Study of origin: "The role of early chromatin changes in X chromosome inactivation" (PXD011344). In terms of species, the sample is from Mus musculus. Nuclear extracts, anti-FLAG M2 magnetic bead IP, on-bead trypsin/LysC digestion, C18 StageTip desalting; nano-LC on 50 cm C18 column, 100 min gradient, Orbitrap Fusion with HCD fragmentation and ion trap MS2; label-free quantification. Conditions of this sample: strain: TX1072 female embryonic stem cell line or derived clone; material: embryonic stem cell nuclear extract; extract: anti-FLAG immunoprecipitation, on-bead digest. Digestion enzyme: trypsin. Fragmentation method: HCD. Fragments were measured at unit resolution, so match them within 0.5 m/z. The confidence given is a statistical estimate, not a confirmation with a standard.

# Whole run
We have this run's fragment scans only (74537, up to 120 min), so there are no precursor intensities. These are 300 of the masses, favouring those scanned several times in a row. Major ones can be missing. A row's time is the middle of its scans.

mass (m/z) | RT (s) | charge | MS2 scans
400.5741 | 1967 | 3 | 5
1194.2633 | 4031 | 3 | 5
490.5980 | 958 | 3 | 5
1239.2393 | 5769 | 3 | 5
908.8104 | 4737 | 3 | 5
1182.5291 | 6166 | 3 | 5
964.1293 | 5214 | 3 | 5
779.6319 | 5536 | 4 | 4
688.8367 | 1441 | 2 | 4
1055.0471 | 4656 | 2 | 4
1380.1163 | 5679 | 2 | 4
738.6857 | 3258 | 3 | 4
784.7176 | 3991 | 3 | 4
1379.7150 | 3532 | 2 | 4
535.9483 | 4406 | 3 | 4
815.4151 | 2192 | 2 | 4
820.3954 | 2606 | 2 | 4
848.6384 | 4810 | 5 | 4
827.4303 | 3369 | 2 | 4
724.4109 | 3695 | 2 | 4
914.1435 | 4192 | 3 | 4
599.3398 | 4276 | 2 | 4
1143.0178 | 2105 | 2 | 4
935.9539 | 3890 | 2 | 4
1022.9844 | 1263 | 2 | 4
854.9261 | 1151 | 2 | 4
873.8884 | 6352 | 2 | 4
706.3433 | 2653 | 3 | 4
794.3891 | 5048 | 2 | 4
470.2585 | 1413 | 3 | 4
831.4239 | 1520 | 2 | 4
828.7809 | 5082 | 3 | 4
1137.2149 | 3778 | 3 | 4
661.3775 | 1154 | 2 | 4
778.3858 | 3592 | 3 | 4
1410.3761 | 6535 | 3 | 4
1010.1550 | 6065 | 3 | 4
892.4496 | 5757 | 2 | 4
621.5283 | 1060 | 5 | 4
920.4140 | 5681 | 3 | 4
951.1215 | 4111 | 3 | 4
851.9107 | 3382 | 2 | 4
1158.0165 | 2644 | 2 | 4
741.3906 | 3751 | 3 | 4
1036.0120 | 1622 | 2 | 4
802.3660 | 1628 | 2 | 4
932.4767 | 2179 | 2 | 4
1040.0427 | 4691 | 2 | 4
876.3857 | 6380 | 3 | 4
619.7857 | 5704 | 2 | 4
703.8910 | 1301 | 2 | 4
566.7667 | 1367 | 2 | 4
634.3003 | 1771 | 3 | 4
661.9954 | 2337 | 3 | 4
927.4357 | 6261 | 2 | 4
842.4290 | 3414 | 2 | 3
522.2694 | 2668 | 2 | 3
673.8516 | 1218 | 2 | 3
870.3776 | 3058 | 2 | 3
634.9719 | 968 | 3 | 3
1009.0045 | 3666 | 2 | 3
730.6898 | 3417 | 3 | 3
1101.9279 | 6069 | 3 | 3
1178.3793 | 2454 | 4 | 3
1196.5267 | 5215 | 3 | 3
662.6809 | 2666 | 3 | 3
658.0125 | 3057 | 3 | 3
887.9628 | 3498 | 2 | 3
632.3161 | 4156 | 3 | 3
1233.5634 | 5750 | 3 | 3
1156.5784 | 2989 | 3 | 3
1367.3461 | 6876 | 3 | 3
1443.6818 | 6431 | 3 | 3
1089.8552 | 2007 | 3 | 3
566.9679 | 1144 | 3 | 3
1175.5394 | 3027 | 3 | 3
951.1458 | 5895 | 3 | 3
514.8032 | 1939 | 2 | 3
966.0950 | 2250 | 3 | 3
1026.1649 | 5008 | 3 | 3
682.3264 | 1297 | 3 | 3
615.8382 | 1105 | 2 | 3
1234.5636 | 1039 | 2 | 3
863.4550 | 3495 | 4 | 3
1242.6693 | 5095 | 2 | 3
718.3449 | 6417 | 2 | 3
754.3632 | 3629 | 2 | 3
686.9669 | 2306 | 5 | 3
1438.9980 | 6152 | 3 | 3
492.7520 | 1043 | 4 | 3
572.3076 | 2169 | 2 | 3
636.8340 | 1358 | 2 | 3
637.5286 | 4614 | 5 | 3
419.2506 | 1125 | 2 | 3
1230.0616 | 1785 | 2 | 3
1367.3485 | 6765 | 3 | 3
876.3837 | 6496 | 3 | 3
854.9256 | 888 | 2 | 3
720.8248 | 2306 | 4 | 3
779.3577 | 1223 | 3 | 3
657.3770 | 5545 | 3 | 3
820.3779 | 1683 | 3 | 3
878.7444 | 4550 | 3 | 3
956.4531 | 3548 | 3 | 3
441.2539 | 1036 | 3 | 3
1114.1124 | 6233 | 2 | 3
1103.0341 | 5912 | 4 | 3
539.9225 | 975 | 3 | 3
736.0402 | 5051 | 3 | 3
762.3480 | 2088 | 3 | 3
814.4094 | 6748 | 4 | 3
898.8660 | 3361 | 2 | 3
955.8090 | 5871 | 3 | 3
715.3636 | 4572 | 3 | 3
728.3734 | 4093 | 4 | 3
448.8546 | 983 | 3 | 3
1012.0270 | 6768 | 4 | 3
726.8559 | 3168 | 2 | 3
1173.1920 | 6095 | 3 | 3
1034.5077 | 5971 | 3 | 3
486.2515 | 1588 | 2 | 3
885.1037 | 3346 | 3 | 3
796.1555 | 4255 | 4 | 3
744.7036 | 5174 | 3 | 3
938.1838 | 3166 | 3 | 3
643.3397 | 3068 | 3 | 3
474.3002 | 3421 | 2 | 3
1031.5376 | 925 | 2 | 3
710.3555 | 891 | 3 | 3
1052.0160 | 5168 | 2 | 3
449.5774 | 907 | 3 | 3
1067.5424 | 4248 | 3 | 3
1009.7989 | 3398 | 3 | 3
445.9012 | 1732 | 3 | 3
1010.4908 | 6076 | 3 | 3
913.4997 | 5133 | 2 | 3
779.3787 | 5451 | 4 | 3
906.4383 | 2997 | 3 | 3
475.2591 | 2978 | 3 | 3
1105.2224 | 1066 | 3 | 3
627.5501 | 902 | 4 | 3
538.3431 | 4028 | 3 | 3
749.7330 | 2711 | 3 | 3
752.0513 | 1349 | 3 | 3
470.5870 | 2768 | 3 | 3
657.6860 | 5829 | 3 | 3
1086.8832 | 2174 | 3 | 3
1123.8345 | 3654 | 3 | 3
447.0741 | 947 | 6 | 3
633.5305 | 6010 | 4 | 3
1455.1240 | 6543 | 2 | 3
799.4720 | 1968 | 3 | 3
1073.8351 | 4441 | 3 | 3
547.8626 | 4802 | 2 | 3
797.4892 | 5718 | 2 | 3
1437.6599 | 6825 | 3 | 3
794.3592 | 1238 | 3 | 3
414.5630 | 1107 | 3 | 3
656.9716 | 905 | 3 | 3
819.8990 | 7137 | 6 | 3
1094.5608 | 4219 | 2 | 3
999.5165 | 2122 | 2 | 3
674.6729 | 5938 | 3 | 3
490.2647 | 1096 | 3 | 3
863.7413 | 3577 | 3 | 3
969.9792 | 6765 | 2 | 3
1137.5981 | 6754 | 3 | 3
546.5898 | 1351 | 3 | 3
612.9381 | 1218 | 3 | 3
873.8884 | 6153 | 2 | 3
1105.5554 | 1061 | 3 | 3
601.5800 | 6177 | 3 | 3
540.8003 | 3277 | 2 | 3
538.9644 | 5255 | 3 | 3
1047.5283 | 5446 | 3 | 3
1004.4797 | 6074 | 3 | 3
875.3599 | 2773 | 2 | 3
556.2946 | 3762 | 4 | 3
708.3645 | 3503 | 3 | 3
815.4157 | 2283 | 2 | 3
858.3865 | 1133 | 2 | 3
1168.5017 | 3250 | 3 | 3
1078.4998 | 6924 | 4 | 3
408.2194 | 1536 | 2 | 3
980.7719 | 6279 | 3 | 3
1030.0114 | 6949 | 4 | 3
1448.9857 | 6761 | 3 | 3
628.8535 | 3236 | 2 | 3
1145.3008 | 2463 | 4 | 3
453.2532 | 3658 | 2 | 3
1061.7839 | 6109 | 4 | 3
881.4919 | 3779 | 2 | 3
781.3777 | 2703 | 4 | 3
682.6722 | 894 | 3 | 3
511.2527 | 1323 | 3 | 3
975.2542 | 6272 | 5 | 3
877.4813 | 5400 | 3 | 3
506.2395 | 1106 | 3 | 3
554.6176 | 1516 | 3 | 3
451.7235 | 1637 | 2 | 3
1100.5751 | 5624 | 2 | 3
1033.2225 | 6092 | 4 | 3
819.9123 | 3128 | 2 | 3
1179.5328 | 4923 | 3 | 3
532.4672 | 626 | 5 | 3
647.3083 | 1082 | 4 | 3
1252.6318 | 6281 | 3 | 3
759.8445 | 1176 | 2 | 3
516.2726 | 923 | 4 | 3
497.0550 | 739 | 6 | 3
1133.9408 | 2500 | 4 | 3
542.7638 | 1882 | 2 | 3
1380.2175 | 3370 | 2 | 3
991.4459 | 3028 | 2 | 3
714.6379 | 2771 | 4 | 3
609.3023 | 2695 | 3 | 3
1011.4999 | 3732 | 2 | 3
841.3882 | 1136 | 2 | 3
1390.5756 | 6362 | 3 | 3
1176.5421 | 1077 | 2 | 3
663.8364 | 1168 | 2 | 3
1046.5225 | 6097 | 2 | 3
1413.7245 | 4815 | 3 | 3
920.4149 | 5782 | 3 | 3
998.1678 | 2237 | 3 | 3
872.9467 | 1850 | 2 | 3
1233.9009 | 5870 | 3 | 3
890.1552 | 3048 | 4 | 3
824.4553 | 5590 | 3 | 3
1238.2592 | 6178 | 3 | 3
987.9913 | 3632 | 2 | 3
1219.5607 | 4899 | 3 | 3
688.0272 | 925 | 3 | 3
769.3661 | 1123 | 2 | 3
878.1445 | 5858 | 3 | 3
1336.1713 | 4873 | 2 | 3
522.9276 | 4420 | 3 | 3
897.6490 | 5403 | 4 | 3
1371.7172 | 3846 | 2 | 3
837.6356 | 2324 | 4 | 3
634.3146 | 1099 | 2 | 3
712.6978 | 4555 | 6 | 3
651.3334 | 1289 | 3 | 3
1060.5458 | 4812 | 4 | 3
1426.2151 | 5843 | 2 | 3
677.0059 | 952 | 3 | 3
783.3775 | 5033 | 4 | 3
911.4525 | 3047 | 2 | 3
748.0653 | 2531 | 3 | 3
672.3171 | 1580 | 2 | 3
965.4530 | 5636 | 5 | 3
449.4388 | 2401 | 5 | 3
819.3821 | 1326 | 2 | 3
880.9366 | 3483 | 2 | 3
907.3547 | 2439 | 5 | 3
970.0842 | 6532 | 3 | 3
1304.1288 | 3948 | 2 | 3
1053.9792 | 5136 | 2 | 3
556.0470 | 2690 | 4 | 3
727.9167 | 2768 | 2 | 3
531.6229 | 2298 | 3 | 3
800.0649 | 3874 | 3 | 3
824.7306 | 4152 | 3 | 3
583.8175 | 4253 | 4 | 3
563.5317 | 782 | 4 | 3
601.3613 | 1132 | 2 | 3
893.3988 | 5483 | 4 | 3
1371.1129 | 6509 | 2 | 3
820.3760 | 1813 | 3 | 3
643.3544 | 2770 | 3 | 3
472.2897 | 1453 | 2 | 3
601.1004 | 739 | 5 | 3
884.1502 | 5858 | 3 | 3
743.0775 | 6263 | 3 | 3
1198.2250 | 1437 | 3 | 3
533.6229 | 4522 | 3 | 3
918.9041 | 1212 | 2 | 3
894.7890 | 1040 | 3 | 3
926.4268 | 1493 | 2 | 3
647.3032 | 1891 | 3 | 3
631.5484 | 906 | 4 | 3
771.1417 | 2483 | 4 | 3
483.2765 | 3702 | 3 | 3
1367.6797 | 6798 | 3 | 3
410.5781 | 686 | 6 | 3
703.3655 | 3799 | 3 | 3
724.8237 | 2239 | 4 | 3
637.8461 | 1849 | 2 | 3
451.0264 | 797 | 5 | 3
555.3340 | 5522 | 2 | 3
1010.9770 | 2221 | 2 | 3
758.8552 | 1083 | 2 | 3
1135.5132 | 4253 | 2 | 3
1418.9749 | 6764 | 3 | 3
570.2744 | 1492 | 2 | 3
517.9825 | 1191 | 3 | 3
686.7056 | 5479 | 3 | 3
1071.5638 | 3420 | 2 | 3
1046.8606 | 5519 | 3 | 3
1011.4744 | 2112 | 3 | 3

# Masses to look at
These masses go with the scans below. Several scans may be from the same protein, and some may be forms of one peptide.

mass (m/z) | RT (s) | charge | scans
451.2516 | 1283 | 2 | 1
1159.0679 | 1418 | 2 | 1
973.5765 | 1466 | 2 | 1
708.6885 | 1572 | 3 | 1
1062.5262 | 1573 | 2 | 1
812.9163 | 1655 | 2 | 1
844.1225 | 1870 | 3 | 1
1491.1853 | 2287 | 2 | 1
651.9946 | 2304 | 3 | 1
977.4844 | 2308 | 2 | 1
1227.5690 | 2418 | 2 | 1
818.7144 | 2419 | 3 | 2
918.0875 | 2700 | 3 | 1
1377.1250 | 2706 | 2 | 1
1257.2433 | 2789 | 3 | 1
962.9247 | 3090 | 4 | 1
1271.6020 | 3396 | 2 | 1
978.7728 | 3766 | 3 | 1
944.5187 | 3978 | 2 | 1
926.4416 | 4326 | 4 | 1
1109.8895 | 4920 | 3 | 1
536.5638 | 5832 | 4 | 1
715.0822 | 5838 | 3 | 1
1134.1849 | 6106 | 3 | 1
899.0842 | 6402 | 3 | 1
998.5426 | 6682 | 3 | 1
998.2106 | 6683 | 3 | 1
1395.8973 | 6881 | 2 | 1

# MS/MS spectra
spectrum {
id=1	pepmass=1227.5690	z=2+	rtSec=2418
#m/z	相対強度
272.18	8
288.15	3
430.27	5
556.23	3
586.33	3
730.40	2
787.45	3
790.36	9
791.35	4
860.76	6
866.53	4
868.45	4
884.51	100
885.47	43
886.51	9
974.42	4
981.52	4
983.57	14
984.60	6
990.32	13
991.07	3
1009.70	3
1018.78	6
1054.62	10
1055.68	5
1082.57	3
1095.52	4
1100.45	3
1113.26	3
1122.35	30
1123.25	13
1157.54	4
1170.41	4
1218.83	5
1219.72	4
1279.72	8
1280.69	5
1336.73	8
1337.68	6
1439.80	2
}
Putative IDs:
  VDCTGPGSGAEGSGPGAAVPGGSGVGTPR | probable, 90%
Fragment annotation: 272.18 y2, 430.27 y4, 556.23 b6-NH3, 586.33 y6, 730.40 y8, 787.45 y9, 866.53 y10-H2O, 884.51 y10, 885.47 y10 M+1, 974.42 b11, 983.57 y11, 984.60 y11 M+1, 990.32 y24++, 1018.78 y25++, 1054.62 y12, 1055.68 y12 M+1, 1100.45 b13-H2O, 1157.54 b14-H2O, 1218.83 prec-H2O++, 1279.72 y15, 1280.69 y15 M+1, 1336.73 y16, 1337.68 y16 M+1

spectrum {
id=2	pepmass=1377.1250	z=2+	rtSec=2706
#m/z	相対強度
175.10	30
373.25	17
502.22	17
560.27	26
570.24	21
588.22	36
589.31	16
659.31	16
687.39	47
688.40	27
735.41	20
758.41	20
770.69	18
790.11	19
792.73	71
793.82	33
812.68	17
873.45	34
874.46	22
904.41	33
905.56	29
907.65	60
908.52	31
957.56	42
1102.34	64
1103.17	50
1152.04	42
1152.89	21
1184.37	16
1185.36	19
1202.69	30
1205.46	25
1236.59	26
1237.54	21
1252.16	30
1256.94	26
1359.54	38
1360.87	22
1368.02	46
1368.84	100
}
Putative IDs:
  SYVTHVADSTN(+0.98)NNLGCGDSVSEEVVR | unlikely, 25%
  SYVTHVADSTNN(+0.98)NLGCGDSVSEEVVR | unlikely, 25%
  SYVTHVADSTNNN(+0.98)LGCGDSVSEEVVR | unlikely, 20%
  SYVTHVADSTNNNLGCGDSVSEEVVR isolated at M+1 | unlikely, 10%
Fragment annotation under the best match: 175.10 y1, 373.25 y3, 502.22 y4, 560.27 a5, 570.24 b5-H2O, 588.22 b5, 589.31 b5 M+1, 659.31 a6, 687.39 b6, 688.40 b6 M+1, 758.41 b7, 873.45 b8, 874.46 b8 M+1, 904.41 y8, 1152.04 y22++, 1202.69 y23++, 1236.59 y12, 1237.54 y12 M+1, 1252.16 y24++, 1368.02 prec-H2O++

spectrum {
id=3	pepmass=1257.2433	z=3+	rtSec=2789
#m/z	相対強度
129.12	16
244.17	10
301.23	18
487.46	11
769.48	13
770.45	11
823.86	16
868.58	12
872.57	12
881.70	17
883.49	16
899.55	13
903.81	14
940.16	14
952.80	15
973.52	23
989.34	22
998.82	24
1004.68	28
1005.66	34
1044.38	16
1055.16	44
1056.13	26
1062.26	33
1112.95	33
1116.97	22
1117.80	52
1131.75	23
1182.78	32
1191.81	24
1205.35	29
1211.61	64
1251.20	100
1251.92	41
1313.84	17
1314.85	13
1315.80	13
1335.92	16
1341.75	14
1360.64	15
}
Putative IDs:
  HSVSNGPRSDLIEDEELEDTGKGSEDEWEQVGPK isolated at M+1 | probable, 85%
Fragment annotation: 129.12 y1-H2O, 244.17 y2, 301.23 y3, 823.86 y15++, 881.70 y16++, 883.49 b16++, 940.16 b17++, 1004.68 b18++, 1062.26 b19++, 1112.95 b20++, 1131.75 y20++, 1205.35 b22++, 1211.61 y33+++, 1251.20 prec-H2O+++, 1341.75 b25++, 1360.64 y12

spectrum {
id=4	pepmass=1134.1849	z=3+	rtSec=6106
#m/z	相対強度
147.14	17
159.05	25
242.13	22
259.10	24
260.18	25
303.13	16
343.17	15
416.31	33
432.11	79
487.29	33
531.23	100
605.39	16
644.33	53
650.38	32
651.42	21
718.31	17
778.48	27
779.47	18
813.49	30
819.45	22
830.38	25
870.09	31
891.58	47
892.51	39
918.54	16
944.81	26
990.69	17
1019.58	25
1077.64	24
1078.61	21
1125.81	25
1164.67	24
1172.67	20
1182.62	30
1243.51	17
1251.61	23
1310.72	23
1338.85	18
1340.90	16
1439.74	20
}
Putative IDs:
  LGATPEMDEDLAWDSDNDSSSSSVLQYAGVLK | confident, 99%
Fragment annotation: 147.14 y1, 159.05 imm. W, 242.13 b3, 260.18 y2, 343.17 b4, 416.31 y4, 487.29 y5, 650.38 y6, 778.48 y7, 891.58 y8, 990.69 y9, 1077.64 y10, 1078.61 y10 M+1, 1164.67 y11, 1172.67 b11, 1243.51 b12, 1251.61 y12, 1338.85 y13

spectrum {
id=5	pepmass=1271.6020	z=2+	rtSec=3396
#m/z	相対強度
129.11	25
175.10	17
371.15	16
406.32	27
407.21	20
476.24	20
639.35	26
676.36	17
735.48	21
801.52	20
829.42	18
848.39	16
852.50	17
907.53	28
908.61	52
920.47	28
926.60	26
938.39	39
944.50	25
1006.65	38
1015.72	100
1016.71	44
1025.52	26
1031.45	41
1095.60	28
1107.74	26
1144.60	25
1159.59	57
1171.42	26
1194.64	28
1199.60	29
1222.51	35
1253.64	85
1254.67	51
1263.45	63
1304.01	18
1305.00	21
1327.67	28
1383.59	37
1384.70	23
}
Putative IDs:
  SWASLFHDSKPSASSPM(+15.99)AYVETK | probable, 85%
Fragment annotation: 129.11 y1-H2O, 476.24 y4, 639.35 y5, 801.52 a7, 829.42 b7, 848.39 y16-H2O++, 944.50 b8, 1031.45 b9, 1159.59 b10, 1199.60 y11, 1263.45 prec-NH3++, 1383.59 y13, 1384.70 y13 M+1

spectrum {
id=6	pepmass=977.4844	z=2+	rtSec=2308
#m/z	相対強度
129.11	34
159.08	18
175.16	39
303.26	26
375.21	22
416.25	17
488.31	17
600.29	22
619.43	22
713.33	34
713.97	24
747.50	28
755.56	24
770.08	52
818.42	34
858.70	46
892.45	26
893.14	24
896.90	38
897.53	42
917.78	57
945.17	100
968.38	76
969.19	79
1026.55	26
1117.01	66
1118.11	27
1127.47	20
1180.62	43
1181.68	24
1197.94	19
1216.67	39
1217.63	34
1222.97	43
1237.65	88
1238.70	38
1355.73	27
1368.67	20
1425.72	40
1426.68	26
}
Putative IDs:
  VASSALGMGPQHAMQIAER | confident, 99%
Fragment annotation: 175.16 y1, 375.21 y3, 416.25 b5, 488.31 y4, 619.43 y11++, 713.33 y13++, 747.50 y6, 770.08 y14++, 818.42 y7, 892.45 y17++, 968.38 prec-H2O++, 1180.62 y10, 1181.68 y10 M+1, 1237.65 y11, 1238.70 y11 M+1, 1368.67 y12, 1425.72 y13, 1426.68 y13 M+1

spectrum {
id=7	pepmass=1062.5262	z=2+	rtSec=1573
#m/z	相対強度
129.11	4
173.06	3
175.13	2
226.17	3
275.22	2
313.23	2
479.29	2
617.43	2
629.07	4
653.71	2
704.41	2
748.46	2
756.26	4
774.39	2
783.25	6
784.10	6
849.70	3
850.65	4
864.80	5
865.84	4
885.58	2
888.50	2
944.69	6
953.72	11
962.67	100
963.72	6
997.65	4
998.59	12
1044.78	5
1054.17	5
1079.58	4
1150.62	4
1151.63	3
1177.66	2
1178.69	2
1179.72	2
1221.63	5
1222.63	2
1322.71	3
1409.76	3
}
Putative IDs:
  TVPGASTTSTAATETMENVKK | confident, 99%
Fragment annotation: 129.11 y1-H2O, 173.06 a2, 275.22 y2, 617.43 y5, 748.46 y6, 953.72 y19-H2O++, 962.67 y19++, 1079.58 y9, 1150.62 y10, 1151.63 y10 M+1, 1221.63 y11, 1222.63 y11 M+1, 1322.71 y12, 1409.76 y13

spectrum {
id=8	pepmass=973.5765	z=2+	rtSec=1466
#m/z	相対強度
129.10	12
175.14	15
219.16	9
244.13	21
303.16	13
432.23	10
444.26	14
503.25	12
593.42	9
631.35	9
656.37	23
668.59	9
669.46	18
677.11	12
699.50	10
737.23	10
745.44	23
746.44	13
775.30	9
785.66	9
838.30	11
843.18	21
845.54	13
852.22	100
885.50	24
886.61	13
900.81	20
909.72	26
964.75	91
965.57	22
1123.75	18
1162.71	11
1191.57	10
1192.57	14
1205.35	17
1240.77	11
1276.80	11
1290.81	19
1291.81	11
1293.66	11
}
Putative IDs:
  LALPSRPGLEKKPDSLPK | probable, 90%
Fragment annotation: 129.10 y1-H2O, 244.13 y2, 444.26 y4, 656.37 y6, 775.30 b8-NH3, 852.22 b16++, 964.75 prec-H2O++, 1162.71 b11, 1290.81 b12, 1291.81 b12 M+1

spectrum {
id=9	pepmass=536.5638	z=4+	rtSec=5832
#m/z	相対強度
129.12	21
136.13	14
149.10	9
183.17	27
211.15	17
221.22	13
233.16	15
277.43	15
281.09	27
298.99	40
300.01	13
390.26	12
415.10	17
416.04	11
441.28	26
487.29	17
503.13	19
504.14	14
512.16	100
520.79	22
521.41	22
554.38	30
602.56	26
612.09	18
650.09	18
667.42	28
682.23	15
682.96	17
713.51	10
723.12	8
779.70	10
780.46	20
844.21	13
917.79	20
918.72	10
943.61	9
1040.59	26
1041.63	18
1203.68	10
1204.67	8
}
Putative IDs:
  VPLFEILKYPYLLLHER | confident, 99%
Fragment annotation: 136.13 imm. Y, 221.22 y3++, 441.28 y3, 512.16 y8-H2O++ or y8-NH3++, 520.79 y8++, 554.38 y4, 602.56 y9++, 612.09 y14+++, 650.09 y15+++, 667.42 y5, 682.23 y16+++ or b11++, 723.12 y11++, 779.70 y12++, 780.46 y6, 844.21 y13++, 917.79 y14++, 943.61 y7, 1040.59 y8, 1041.63 y8 M+1, 1203.68 y9, 1204.67 y9 M+1

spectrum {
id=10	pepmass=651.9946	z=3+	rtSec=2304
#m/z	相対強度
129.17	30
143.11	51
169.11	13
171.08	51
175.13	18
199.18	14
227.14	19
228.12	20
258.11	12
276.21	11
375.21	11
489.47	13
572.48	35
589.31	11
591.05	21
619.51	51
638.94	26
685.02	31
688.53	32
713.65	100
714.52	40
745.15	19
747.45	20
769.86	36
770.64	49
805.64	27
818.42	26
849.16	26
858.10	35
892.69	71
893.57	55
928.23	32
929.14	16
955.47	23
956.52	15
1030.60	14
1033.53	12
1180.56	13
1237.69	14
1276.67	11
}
Same neutral mass as scan 6, at another charge and at about the same time. Shared peaks include scan 6's y6, y7, y10, y11, y11++, y13++, y14++ and y17++.
Putative IDs:
  VASSALGMGPQHAMQIAER | confident, 99%
Fragment annotation: 143.11 a2, 171.08 b2, 175.13 y1, 258.11 b3, 375.21 y3, 591.05 y10++, 619.51 y11++, 685.02 y12++, 713.65 y13++, 747.45 y6, 769.86 y14++, 805.64 y15++, 818.42 y7, 849.16 y16++, 892.69 y17++, 928.23 y18++, 955.47 y8, 956.52 y8 M+1, 1180.56 y10, 1237.69 y11

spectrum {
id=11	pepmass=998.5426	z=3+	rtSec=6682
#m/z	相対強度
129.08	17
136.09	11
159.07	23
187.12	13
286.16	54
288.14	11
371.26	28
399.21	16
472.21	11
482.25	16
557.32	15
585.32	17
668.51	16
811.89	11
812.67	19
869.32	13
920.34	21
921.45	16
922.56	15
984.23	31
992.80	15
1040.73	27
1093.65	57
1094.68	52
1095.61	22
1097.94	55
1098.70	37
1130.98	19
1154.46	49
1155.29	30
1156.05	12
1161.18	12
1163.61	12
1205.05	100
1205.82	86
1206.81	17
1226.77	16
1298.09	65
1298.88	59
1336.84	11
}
Putative IDs:
  LGDLWTLDIETLTWN(+0.98)KPSLSGVAPLPR | likely, 75%
Fragment annotation: 159.07 imm. W, 286.16 b3, 371.26 a4, 399.21 b4, 482.25 y4, 557.32 a5, 585.32 b5, 812.67 y15++, 869.32 y16++, 984.23 y18++, 992.80 prec-H2O+++, 1040.73 y19++, 1093.65 y11, 1097.94 y20++, 1154.46 y21++, 1205.05 y22++, 1298.09 y23++, 1336.84 y13

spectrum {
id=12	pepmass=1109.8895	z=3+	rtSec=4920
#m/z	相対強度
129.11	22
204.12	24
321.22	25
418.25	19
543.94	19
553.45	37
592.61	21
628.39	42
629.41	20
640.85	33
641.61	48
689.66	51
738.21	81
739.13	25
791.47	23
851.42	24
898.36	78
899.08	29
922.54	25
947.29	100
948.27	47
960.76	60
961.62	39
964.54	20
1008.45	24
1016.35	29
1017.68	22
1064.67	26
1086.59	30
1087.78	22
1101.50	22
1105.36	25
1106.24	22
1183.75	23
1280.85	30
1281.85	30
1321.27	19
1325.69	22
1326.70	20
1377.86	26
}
Putative IDs:
  YSVHSIDTAATSTTPPGS(+79.97)PPPPPPLPEPPVLK | likely, 70%
Fragment annotation: 129.11 y1-H2O, 543.94 y10++, 553.45 y5, 592.61 y11++, 640.85 y12++, 689.66 y13++, 738.21 y14++, 898.36 y17++ or y18-H3PO4++, 947.29 y18++, 1086.59 y10, 1087.78 y10 M+1, 1183.75 y11, 1280.85 y12, 1281.85 y12 M+1, 1321.27 y26++, 1377.86 y13 or y27++

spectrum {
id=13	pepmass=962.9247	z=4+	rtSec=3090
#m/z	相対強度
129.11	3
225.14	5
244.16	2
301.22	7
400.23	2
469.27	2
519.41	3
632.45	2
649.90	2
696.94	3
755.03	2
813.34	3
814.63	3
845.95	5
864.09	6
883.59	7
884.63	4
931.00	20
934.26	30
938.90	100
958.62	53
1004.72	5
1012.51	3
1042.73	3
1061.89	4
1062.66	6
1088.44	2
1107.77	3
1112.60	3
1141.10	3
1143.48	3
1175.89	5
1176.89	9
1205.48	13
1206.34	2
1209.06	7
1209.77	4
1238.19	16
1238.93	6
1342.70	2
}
Putative IDs:
  HSVSNGPRSDLIEDEELEDTGKGS(+79.97)EDEWEQVGPK | likely, 75%
Fragment annotation: 129.11 y1-H2O, 225.14 b2, 244.16 y2, 301.22 y3, 400.23 y4, 519.41 b10++, 632.45 b12++, 696.94 b13++, 813.34 y14++, 845.95 b24-H3PO4+++, 864.09 y15++, 883.59 b16++, 931.00 b17-H2O++, 938.90 prec-H3PO4++++, 958.62 prec-H2O++++, 1004.72 b18++, 1042.73 y18++, 1061.89 b19++, 1112.60 b20++, 1205.48 b22++ or y33-H3PO4+++, 1209.06 y32+++, 1238.19 y33+++, 1342.70 y12-H3PO4

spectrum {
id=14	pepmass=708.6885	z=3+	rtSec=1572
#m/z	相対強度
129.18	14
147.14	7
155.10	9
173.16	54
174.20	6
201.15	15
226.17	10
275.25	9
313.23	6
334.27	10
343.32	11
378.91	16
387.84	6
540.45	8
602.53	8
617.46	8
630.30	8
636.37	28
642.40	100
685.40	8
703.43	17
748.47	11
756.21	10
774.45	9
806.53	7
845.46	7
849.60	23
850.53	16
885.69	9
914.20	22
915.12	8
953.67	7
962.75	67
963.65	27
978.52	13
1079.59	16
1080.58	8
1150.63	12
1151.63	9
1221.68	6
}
Same neutral mass as scan 7, at another charge and at about the same time. The peaks in common include scan 7's y2, y5, y6, y9, y10, y11 and y19++.
Putative IDs:
  TVPGASTTSTAATETMENVKK | confident, 99%
Fragment annotation: 129.18 y1-H2O, 147.14 y1, 173.16 a2, 201.15 b2, 275.25 y2, 540.45 y9++, 602.53 y11-H2O++, 617.46 y5, 642.40 y19+++, 748.47 y6, 756.21 y14++, 774.45 a9, 806.53 y15++, 849.60 y7, 850.53 y7 M+1, 885.69 y17++, 914.20 y18++, 953.67 y19-H2O++, 962.75 y19++, 978.52 y8, 1079.59 y9, 1080.58 y9 M+1, 1150.63 y10, 1151.63 y10 M+1, 1221.68 y11

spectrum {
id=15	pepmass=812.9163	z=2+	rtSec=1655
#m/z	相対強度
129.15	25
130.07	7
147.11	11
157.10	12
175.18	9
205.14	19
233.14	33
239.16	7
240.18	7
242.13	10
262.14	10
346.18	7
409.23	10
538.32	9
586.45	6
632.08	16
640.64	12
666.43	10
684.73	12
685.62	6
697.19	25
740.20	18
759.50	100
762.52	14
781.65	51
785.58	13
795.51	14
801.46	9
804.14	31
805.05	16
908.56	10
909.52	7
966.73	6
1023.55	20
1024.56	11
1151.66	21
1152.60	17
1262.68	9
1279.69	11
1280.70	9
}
Putative IDs:
  TMIQKDLEKEFDK | confident, 99%
Fragment annotation: 129.15 y1-H2O, 147.11 y1, 205.14 a2, 233.14 b2, 262.14 y2, 346.18 b3, 409.23 y3, 538.32 y4, 640.64 y10++, 666.43 y5, 697.19 y11++, 740.20 b12++, 762.52 y12++, 795.51 y6, 804.14 prec-H2O++, 908.56 y7, 909.52 y7 M+1, 1023.55 y8, 1024.56 y8 M+1, 1151.66 y9, 1152.60 y9 M+1, 1262.68 y10-NH3, 1279.69 y10, 1280.70 y10 M+1

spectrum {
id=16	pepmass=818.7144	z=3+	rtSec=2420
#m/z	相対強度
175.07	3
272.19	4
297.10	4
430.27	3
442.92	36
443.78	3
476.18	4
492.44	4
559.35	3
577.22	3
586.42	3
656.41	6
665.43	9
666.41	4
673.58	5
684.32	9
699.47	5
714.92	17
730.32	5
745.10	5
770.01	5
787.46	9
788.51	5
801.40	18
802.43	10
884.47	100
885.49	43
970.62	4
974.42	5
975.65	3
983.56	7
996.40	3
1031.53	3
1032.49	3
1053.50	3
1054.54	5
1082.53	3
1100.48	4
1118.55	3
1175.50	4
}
Same neutral mass as scan 1, at another charge and at about the same time. The peaks in common include scan 1's y2, y4, y6, y8, y9, y10, y11 and y12.
Putative IDs:
  VDCTGPGSGAEGSGPGAAVPGGSGVGTPR | confident, 99%
Fragment annotation: 175.07 y1, 272.19 y2, 430.27 y4, 442.92 y10++, 476.18 b5, 492.44 y11++, 586.42 y6, 665.43 b16++, 730.32 y8, 787.46 y9, 788.51 y9 M+1, 884.47 y10, 885.49 y10 M+1, 974.42 b11, 983.56 y11, 1031.53 b12, 1054.54 y12, 1100.48 b13-H2O, 1118.55 b13, 1175.50 b14

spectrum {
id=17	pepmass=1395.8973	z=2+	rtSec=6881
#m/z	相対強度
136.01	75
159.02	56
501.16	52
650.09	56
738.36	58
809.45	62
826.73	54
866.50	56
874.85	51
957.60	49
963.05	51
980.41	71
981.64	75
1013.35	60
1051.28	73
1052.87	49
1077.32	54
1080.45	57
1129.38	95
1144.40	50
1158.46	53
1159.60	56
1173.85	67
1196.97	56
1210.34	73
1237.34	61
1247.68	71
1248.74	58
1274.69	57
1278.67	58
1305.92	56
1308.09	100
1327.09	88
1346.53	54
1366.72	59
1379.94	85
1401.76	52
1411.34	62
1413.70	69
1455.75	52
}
Putative IDs: unassigned

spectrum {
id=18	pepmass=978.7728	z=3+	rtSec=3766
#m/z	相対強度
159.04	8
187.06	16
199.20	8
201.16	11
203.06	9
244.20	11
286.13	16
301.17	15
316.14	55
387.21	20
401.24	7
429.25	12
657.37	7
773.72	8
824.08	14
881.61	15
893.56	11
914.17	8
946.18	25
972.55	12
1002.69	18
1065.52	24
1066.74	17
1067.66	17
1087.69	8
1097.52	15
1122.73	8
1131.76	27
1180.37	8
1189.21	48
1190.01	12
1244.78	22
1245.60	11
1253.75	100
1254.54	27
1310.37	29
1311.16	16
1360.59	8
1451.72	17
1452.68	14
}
Putative IDs:
  SDLIEDEELEDTGKGSEDEWEQVGPK | confident, 99%
Fragment annotation: 159.04 imm. W, 203.06 b2, 244.20 y2, 301.17 y3, 316.14 b3, 401.24 a4, 429.25 b4, 657.37 y6, 773.72 y14++, 824.08 y15++, 881.61 y16++, 946.18 y17++, 972.55 y8, 1002.69 y18++, 1087.69 y9, 1122.73 y20-H2O++, 1131.76 y20++, 1189.21 y21++, 1244.78 y22-H2O++, 1253.75 y22++, 1310.37 y23++, 1360.59 y12

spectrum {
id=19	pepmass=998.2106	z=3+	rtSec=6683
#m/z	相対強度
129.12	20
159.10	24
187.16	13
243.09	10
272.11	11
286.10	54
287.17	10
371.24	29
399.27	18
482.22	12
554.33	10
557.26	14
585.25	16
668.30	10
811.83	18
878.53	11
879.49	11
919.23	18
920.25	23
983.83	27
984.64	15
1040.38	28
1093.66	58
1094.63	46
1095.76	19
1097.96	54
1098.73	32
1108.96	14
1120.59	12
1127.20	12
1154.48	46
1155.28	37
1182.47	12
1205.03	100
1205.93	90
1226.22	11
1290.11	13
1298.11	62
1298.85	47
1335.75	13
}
Putative IDs:
  LGDLWTLDIETLTWNKPSLSGVAPLPR | confident, 99%
Fragment annotation: 159.10 imm. W, 272.11 y2, 286.10 b3, 371.24 a4, 399.27 b4, 482.22 y4, 557.26 a5, 585.25 b5, 668.30 b6-H2O or y13++, 811.83 y15++, 919.23 y17++, 983.83 y18++, 1040.38 y19++, 1093.66 y11, 1094.63 y11 M+1, 1097.96 y20++, 1154.48 y21++, 1205.03 y22++, 1298.11 y23++, 1335.75 y13

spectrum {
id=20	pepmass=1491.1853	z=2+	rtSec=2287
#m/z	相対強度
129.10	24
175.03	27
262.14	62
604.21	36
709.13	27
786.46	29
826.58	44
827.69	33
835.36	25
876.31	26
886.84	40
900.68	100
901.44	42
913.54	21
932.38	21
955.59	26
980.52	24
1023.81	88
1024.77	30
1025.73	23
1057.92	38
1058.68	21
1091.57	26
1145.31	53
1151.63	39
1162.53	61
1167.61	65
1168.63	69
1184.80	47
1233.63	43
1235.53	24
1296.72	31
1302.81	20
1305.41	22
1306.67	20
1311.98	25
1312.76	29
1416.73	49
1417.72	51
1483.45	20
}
Putative IDs:
  TELFSQEQQAPDPSQGAPNTNHNLDSR | probable, 90%
Fragment annotation: 175.03 y1, 262.14 y2, 604.21 y5, 835.36 b7, 1091.57 b9, 1162.53 b10, 1167.61 y10

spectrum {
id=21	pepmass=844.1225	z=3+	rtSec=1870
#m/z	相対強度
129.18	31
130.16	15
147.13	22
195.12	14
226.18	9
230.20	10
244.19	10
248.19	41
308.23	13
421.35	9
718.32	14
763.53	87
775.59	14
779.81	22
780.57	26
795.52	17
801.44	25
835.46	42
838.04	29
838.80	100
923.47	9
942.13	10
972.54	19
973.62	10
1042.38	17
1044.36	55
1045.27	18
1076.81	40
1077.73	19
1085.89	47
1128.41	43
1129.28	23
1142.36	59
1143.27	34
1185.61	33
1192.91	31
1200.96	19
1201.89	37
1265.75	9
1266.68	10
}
Putative IDs:
  KDTVQREDSLSRPQLESLSITK | probable, 90%
Fragment annotation: 129.18 y1-H2O, 147.13 y1, 226.18 b2-H2O, 230.20 y2-H2O, 244.19 b2, 248.19 y2, 763.53 y20+++, 779.81 y14++, 795.52 b21+++ or y21-H2O+++, 942.13 b16++, 972.54 b8, 973.62 b8 M+1, 1042.38 b18++ or b9-NH3, 1044.36 y18++, 1076.81 b19-H2O++, 1085.89 b19++, 1142.36 b20++, 1192.91 b21++, 1201.89 y21++

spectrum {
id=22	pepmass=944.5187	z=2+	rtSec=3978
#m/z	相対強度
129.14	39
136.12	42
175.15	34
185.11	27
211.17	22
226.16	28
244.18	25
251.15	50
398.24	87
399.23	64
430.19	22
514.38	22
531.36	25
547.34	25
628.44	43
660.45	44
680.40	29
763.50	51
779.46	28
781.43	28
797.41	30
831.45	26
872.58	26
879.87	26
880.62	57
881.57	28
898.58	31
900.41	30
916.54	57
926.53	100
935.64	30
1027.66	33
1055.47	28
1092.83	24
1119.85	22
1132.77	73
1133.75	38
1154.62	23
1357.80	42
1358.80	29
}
Putative IDs:
  ELNSSPQPYLVPFLKR | probable, 90%
Fragment annotation: 136.12 imm. Y, 175.15 y1, 226.16 b2-NH3, 398.24 y3-H2O, 514.38 b5-NH3, 531.36 b5, 628.44 b6, 660.45 y5, 872.58 y7, 935.64 prec-H2O++, 1132.77 y9, 1133.75 y9 M+1, 1357.80 y11, 1358.80 y11 M+1

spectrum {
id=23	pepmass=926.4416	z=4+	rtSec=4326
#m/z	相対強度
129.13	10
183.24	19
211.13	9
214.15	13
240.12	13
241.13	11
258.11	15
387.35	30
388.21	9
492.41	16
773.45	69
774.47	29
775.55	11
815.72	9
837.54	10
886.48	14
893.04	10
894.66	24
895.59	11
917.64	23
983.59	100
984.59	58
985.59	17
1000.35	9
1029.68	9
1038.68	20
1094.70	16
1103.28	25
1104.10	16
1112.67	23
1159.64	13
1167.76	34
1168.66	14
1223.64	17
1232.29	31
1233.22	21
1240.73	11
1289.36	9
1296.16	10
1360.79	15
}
Putative IDs:
  VNTTEEENFKQHYIDLNEEEQEPLPAELCLK | probable, 90%
Fragment annotation: 129.13 y1-H2O, 214.15 b2, 387.35 y7++, 492.41 y9++, 773.45 y7, 774.47 y7 M+1, 886.48 y8, 983.59 y9, 984.59 y9 M+1, 1029.68 b17-H2O++, 1038.68 b17++, 1103.28 b18++, 1112.67 y10, 1167.76 b19++, 1223.64 y11-NH3 or b20-NH3++, 1232.29 b20++, 1240.73 y11, 1296.16 b21++, 1360.79 b22++

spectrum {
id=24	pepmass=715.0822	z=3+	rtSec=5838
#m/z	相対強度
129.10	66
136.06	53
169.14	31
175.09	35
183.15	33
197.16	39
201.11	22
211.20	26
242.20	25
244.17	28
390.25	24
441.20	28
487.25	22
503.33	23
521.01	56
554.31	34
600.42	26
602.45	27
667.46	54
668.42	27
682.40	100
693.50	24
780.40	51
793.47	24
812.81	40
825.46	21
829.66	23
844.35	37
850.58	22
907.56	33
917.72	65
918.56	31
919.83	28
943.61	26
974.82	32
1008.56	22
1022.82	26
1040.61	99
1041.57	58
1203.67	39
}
Same neutral mass as scan 9, at another charge and at about the same time. Recurring here: scan 9's y6, y7, y8, y8++, y9, y9++, y13++ and y14++.
Putative IDs:
  VPLFEILKYPYLLLHER | confident, 99%
Fragment annotation: 136.06 imm. Y, 169.14 a2, 175.09 y1, 197.16 b2, 441.20 y3, 521.01 y8++, 554.31 y4, 602.45 y9++, 667.46 y5, 668.42 y5 M+1, 682.40 b11++ or y16+++, 780.40 y6, 844.35 y13++, 917.72 y14++, 943.61 y7, 1022.82 y16++, 1040.61 y8, 1041.57 y8 M+1, 1203.67 y9

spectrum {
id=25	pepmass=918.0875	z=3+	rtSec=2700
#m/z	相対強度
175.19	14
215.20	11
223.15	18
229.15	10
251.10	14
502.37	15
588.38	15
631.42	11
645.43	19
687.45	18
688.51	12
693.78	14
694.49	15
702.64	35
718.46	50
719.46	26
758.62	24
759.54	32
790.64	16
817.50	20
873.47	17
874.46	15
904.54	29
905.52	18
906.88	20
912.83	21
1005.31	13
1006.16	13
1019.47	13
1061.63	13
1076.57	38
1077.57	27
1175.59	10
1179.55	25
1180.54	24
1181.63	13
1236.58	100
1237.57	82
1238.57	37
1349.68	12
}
Putative IDs:
  SYVTHVADSTNNNLGCGDSVSEEVVR | confident, 99%
Fragment annotation: 175.19 y1, 223.15 a2, 251.10 b2, 502.37 y4, 588.38 b5, 631.42 y5, 645.43 b12++, 687.45 b6, 702.64 b13++, 718.46 y6, 719.46 y6 M+1, 817.50 y7, 873.47 b8, 904.54 y8, 905.52 y8 M+1, 1019.47 y9, 1061.63 b10 or b21++, 1076.57 y10, 1077.57 y10 M+1, 1175.59 b11, 1179.55 y11, 1236.58 y12, 1237.57 y12 M+1, 1349.68 y13

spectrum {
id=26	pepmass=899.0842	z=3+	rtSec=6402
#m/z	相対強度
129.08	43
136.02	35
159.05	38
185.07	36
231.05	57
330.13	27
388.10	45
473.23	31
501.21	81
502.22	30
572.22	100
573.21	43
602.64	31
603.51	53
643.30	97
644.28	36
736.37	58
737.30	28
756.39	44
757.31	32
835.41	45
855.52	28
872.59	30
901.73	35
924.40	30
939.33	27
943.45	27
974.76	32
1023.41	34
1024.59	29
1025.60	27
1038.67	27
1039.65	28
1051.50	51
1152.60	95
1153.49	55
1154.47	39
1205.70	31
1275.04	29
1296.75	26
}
Putative IDs:
  TEVAEASSDPWVTGITCLVNQCESR | probable, 90%
Fragment annotation: 159.05 imm. W, 231.05 b2, 330.13 b3, 736.37 y6, 737.30 y6 M+1, 835.41 y7, 1051.50 y9, 1152.60 y10, 1153.49 y10 M+1

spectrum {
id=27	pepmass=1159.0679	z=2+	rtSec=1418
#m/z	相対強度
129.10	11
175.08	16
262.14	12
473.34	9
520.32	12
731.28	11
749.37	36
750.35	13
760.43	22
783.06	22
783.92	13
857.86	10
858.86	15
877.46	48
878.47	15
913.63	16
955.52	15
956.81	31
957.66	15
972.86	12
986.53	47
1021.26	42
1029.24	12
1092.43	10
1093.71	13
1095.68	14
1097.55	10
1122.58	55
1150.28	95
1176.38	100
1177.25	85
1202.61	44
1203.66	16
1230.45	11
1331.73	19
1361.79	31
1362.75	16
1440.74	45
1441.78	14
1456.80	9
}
Putative IDs:
  FEAGSKEKPLDEPEAQGLESR | confident, 99%
Fragment annotation: 175.08 y1, 262.14 y2, 731.28 b7-H2O, 749.37 b7, 750.35 b7 M+1, 760.43 y7, 877.46 b8, 878.47 b8 M+1, 913.63 y16++, 956.81 y17++, 986.53 y9, 1021.26 y19++, 1097.55 y10-H2O, 1150.28 prec-H2O++, 1202.61 b11, 1203.66 b11 M+1, 1230.45 y11, 1331.73 b12, 1440.74 y13, 1441.78 y13 M+1

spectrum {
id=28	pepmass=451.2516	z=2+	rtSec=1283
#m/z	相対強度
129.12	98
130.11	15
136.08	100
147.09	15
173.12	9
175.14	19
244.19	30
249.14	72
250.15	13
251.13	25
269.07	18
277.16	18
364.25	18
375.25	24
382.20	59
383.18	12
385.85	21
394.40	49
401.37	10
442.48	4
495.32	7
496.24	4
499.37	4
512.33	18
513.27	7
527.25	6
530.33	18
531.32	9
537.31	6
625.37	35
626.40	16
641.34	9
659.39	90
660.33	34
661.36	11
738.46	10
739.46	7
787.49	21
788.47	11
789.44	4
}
Putative IDs:
  YIIHMPK | confident, 99%
Fragment annotation: 129.12 y1-H2O, 147.09 y1, 244.19 y2, 249.14 a2, 277.16 b2, 375.25 y3, 442.48 prec-H2O++, 495.32 y4-NH3, 499.37 a4, 512.33 y4, 513.27 y4 M+1, 527.25 b4, 625.37 y5, 626.40 y5 M+1, 738.46 y6

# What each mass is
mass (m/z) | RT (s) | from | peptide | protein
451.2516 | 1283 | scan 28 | YIIHMPK | Uncharacterized protein C19orf47 homolog (Q8R3Y5)
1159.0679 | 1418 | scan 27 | FEAGSKEKPLDEPEAQGLESR | Dido1
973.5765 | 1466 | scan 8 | LALPSRPGLEKKPDSLPK | Uncharacterized protein C19orf47 homolog (Q8R3Y5) (or a close relative)
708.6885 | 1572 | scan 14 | TVPGASTTSTAATETMENVKK | Taf4
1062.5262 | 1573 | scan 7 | TVPGASTTSTAATETMENVKK | Taf4
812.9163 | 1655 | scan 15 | TMIQKDLEKEFDK | Setx
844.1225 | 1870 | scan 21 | KDTVQREDSLSRPQLESLSITK | Setx
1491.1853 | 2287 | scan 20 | TELFSQEQQAPDPSQGAPNTNHNLDSR | Dido1
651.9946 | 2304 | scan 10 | VASSALGMGPQHAMQIAER | Top3b
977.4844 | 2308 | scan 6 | VASSALGMGPQHAMQIAER | Top3b
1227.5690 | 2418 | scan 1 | VDCTGPGSGAEGSGPGAAVPGGSGVGTPR | Taf4
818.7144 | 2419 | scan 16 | VDCTGPGSGAEGSGPGAAVPGGSGVGTPR | Taf4
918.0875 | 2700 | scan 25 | SYVTHVADSTNNNLGCGDSVSEEVVR | Setx
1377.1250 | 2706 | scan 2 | SYVTHVADSTN(+0.98)NNLGCGDSVSEEVVR (only a guess) | Setx, if the peptide is right
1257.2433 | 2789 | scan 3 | HSVSNGPRSDLIEDEELEDTGKGSEDEWEQVGPK isolated at M+1 | Usp10
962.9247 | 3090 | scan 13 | HSVSNGPRSDLIEDEELEDTGKGS(+79.97)EDEWEQVGPK (uncertain) | Usp10, if the peptide is right
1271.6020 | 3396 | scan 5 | SWASLFHDSKPSASSPM(+15.99)AYVETK | Usp10
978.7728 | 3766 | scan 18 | SDLIEDEELEDTGKGSEDEWEQVGPK | Usp10
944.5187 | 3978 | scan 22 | ELNSSPQPYLVPFLKR | Taf4
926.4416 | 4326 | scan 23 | VNTTEEENFKQHYIDLNEEEQEPLPAELCLK | Setx
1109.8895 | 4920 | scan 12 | YSVHSIDTAATSTTPPGS(+79.97)PPPPPPLPEPPVLK (uncertain) | Dido1, if the peptide is right
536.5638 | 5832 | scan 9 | VPLFEILKYPYLLLHER | Setx
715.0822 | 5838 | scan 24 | VPLFEILKYPYLLLHER | Setx
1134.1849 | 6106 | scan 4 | LGATPEMDEDLAWDSDNDSSSSSVLQYAGVLK | Uncharacterized protein C19orf47 homolog (Q8R3Y5)
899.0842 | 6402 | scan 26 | TEVAEASSDPWVTGITCLVNQCESR | Setx
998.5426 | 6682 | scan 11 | LGDLWTLDIETLTWN(+0.98)KPSLSGVAPLPR (uncertain) | Hcfc1, if the peptide is right
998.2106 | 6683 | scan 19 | LGDLWTLDIETLTWNKPSLSGVAPLPR | Hcfc1
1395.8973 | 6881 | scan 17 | unknown | -

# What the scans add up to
- Scans 1, 7, 14, 16 and 22: 3 peptides of TATA-box binding protein associated factor 4 (Taf4, E9QAP7). These scans cover residues 533-553, 602-617 and 977-1005 of its 1042 residues.
- Scans 3, 5 and 18: 3 peptides of Ubiquitin carboxyl-terminal hydrolase 10 (Usp10, P52479). These scans cover residues 335-357 and 547-580 of its 792 residues. Scan 13 may belong here too.
- Scans 4, 8 and 28: 3 peptides of Uncharacterized protein C19orf47 homolog (Q8R3Y5). These scans cover residues 200-206, 255-286 and 323-340 of its 413 residues. 1 of the peptides could also come from a close relative.
- Scans 9, 15, 21, 23, 24, 25 and 26: 6 peptides of Probable helicase senataxin (Setx, A2AKX3). These scans cover residues 112-128, 659-689, 1097-1122, 1404-1428, 1507-1528 and 2329-2341 of its 2646 residues. Scan 2 may belong here too.
- Scans 20 and 27: 2 peptides of Death-inducer obliterator 1 (Dido1, Q8C9B9). These scans cover residues 1524-1550 and 2103-2123 of its 2256 residues. Scan 12 may belong here too.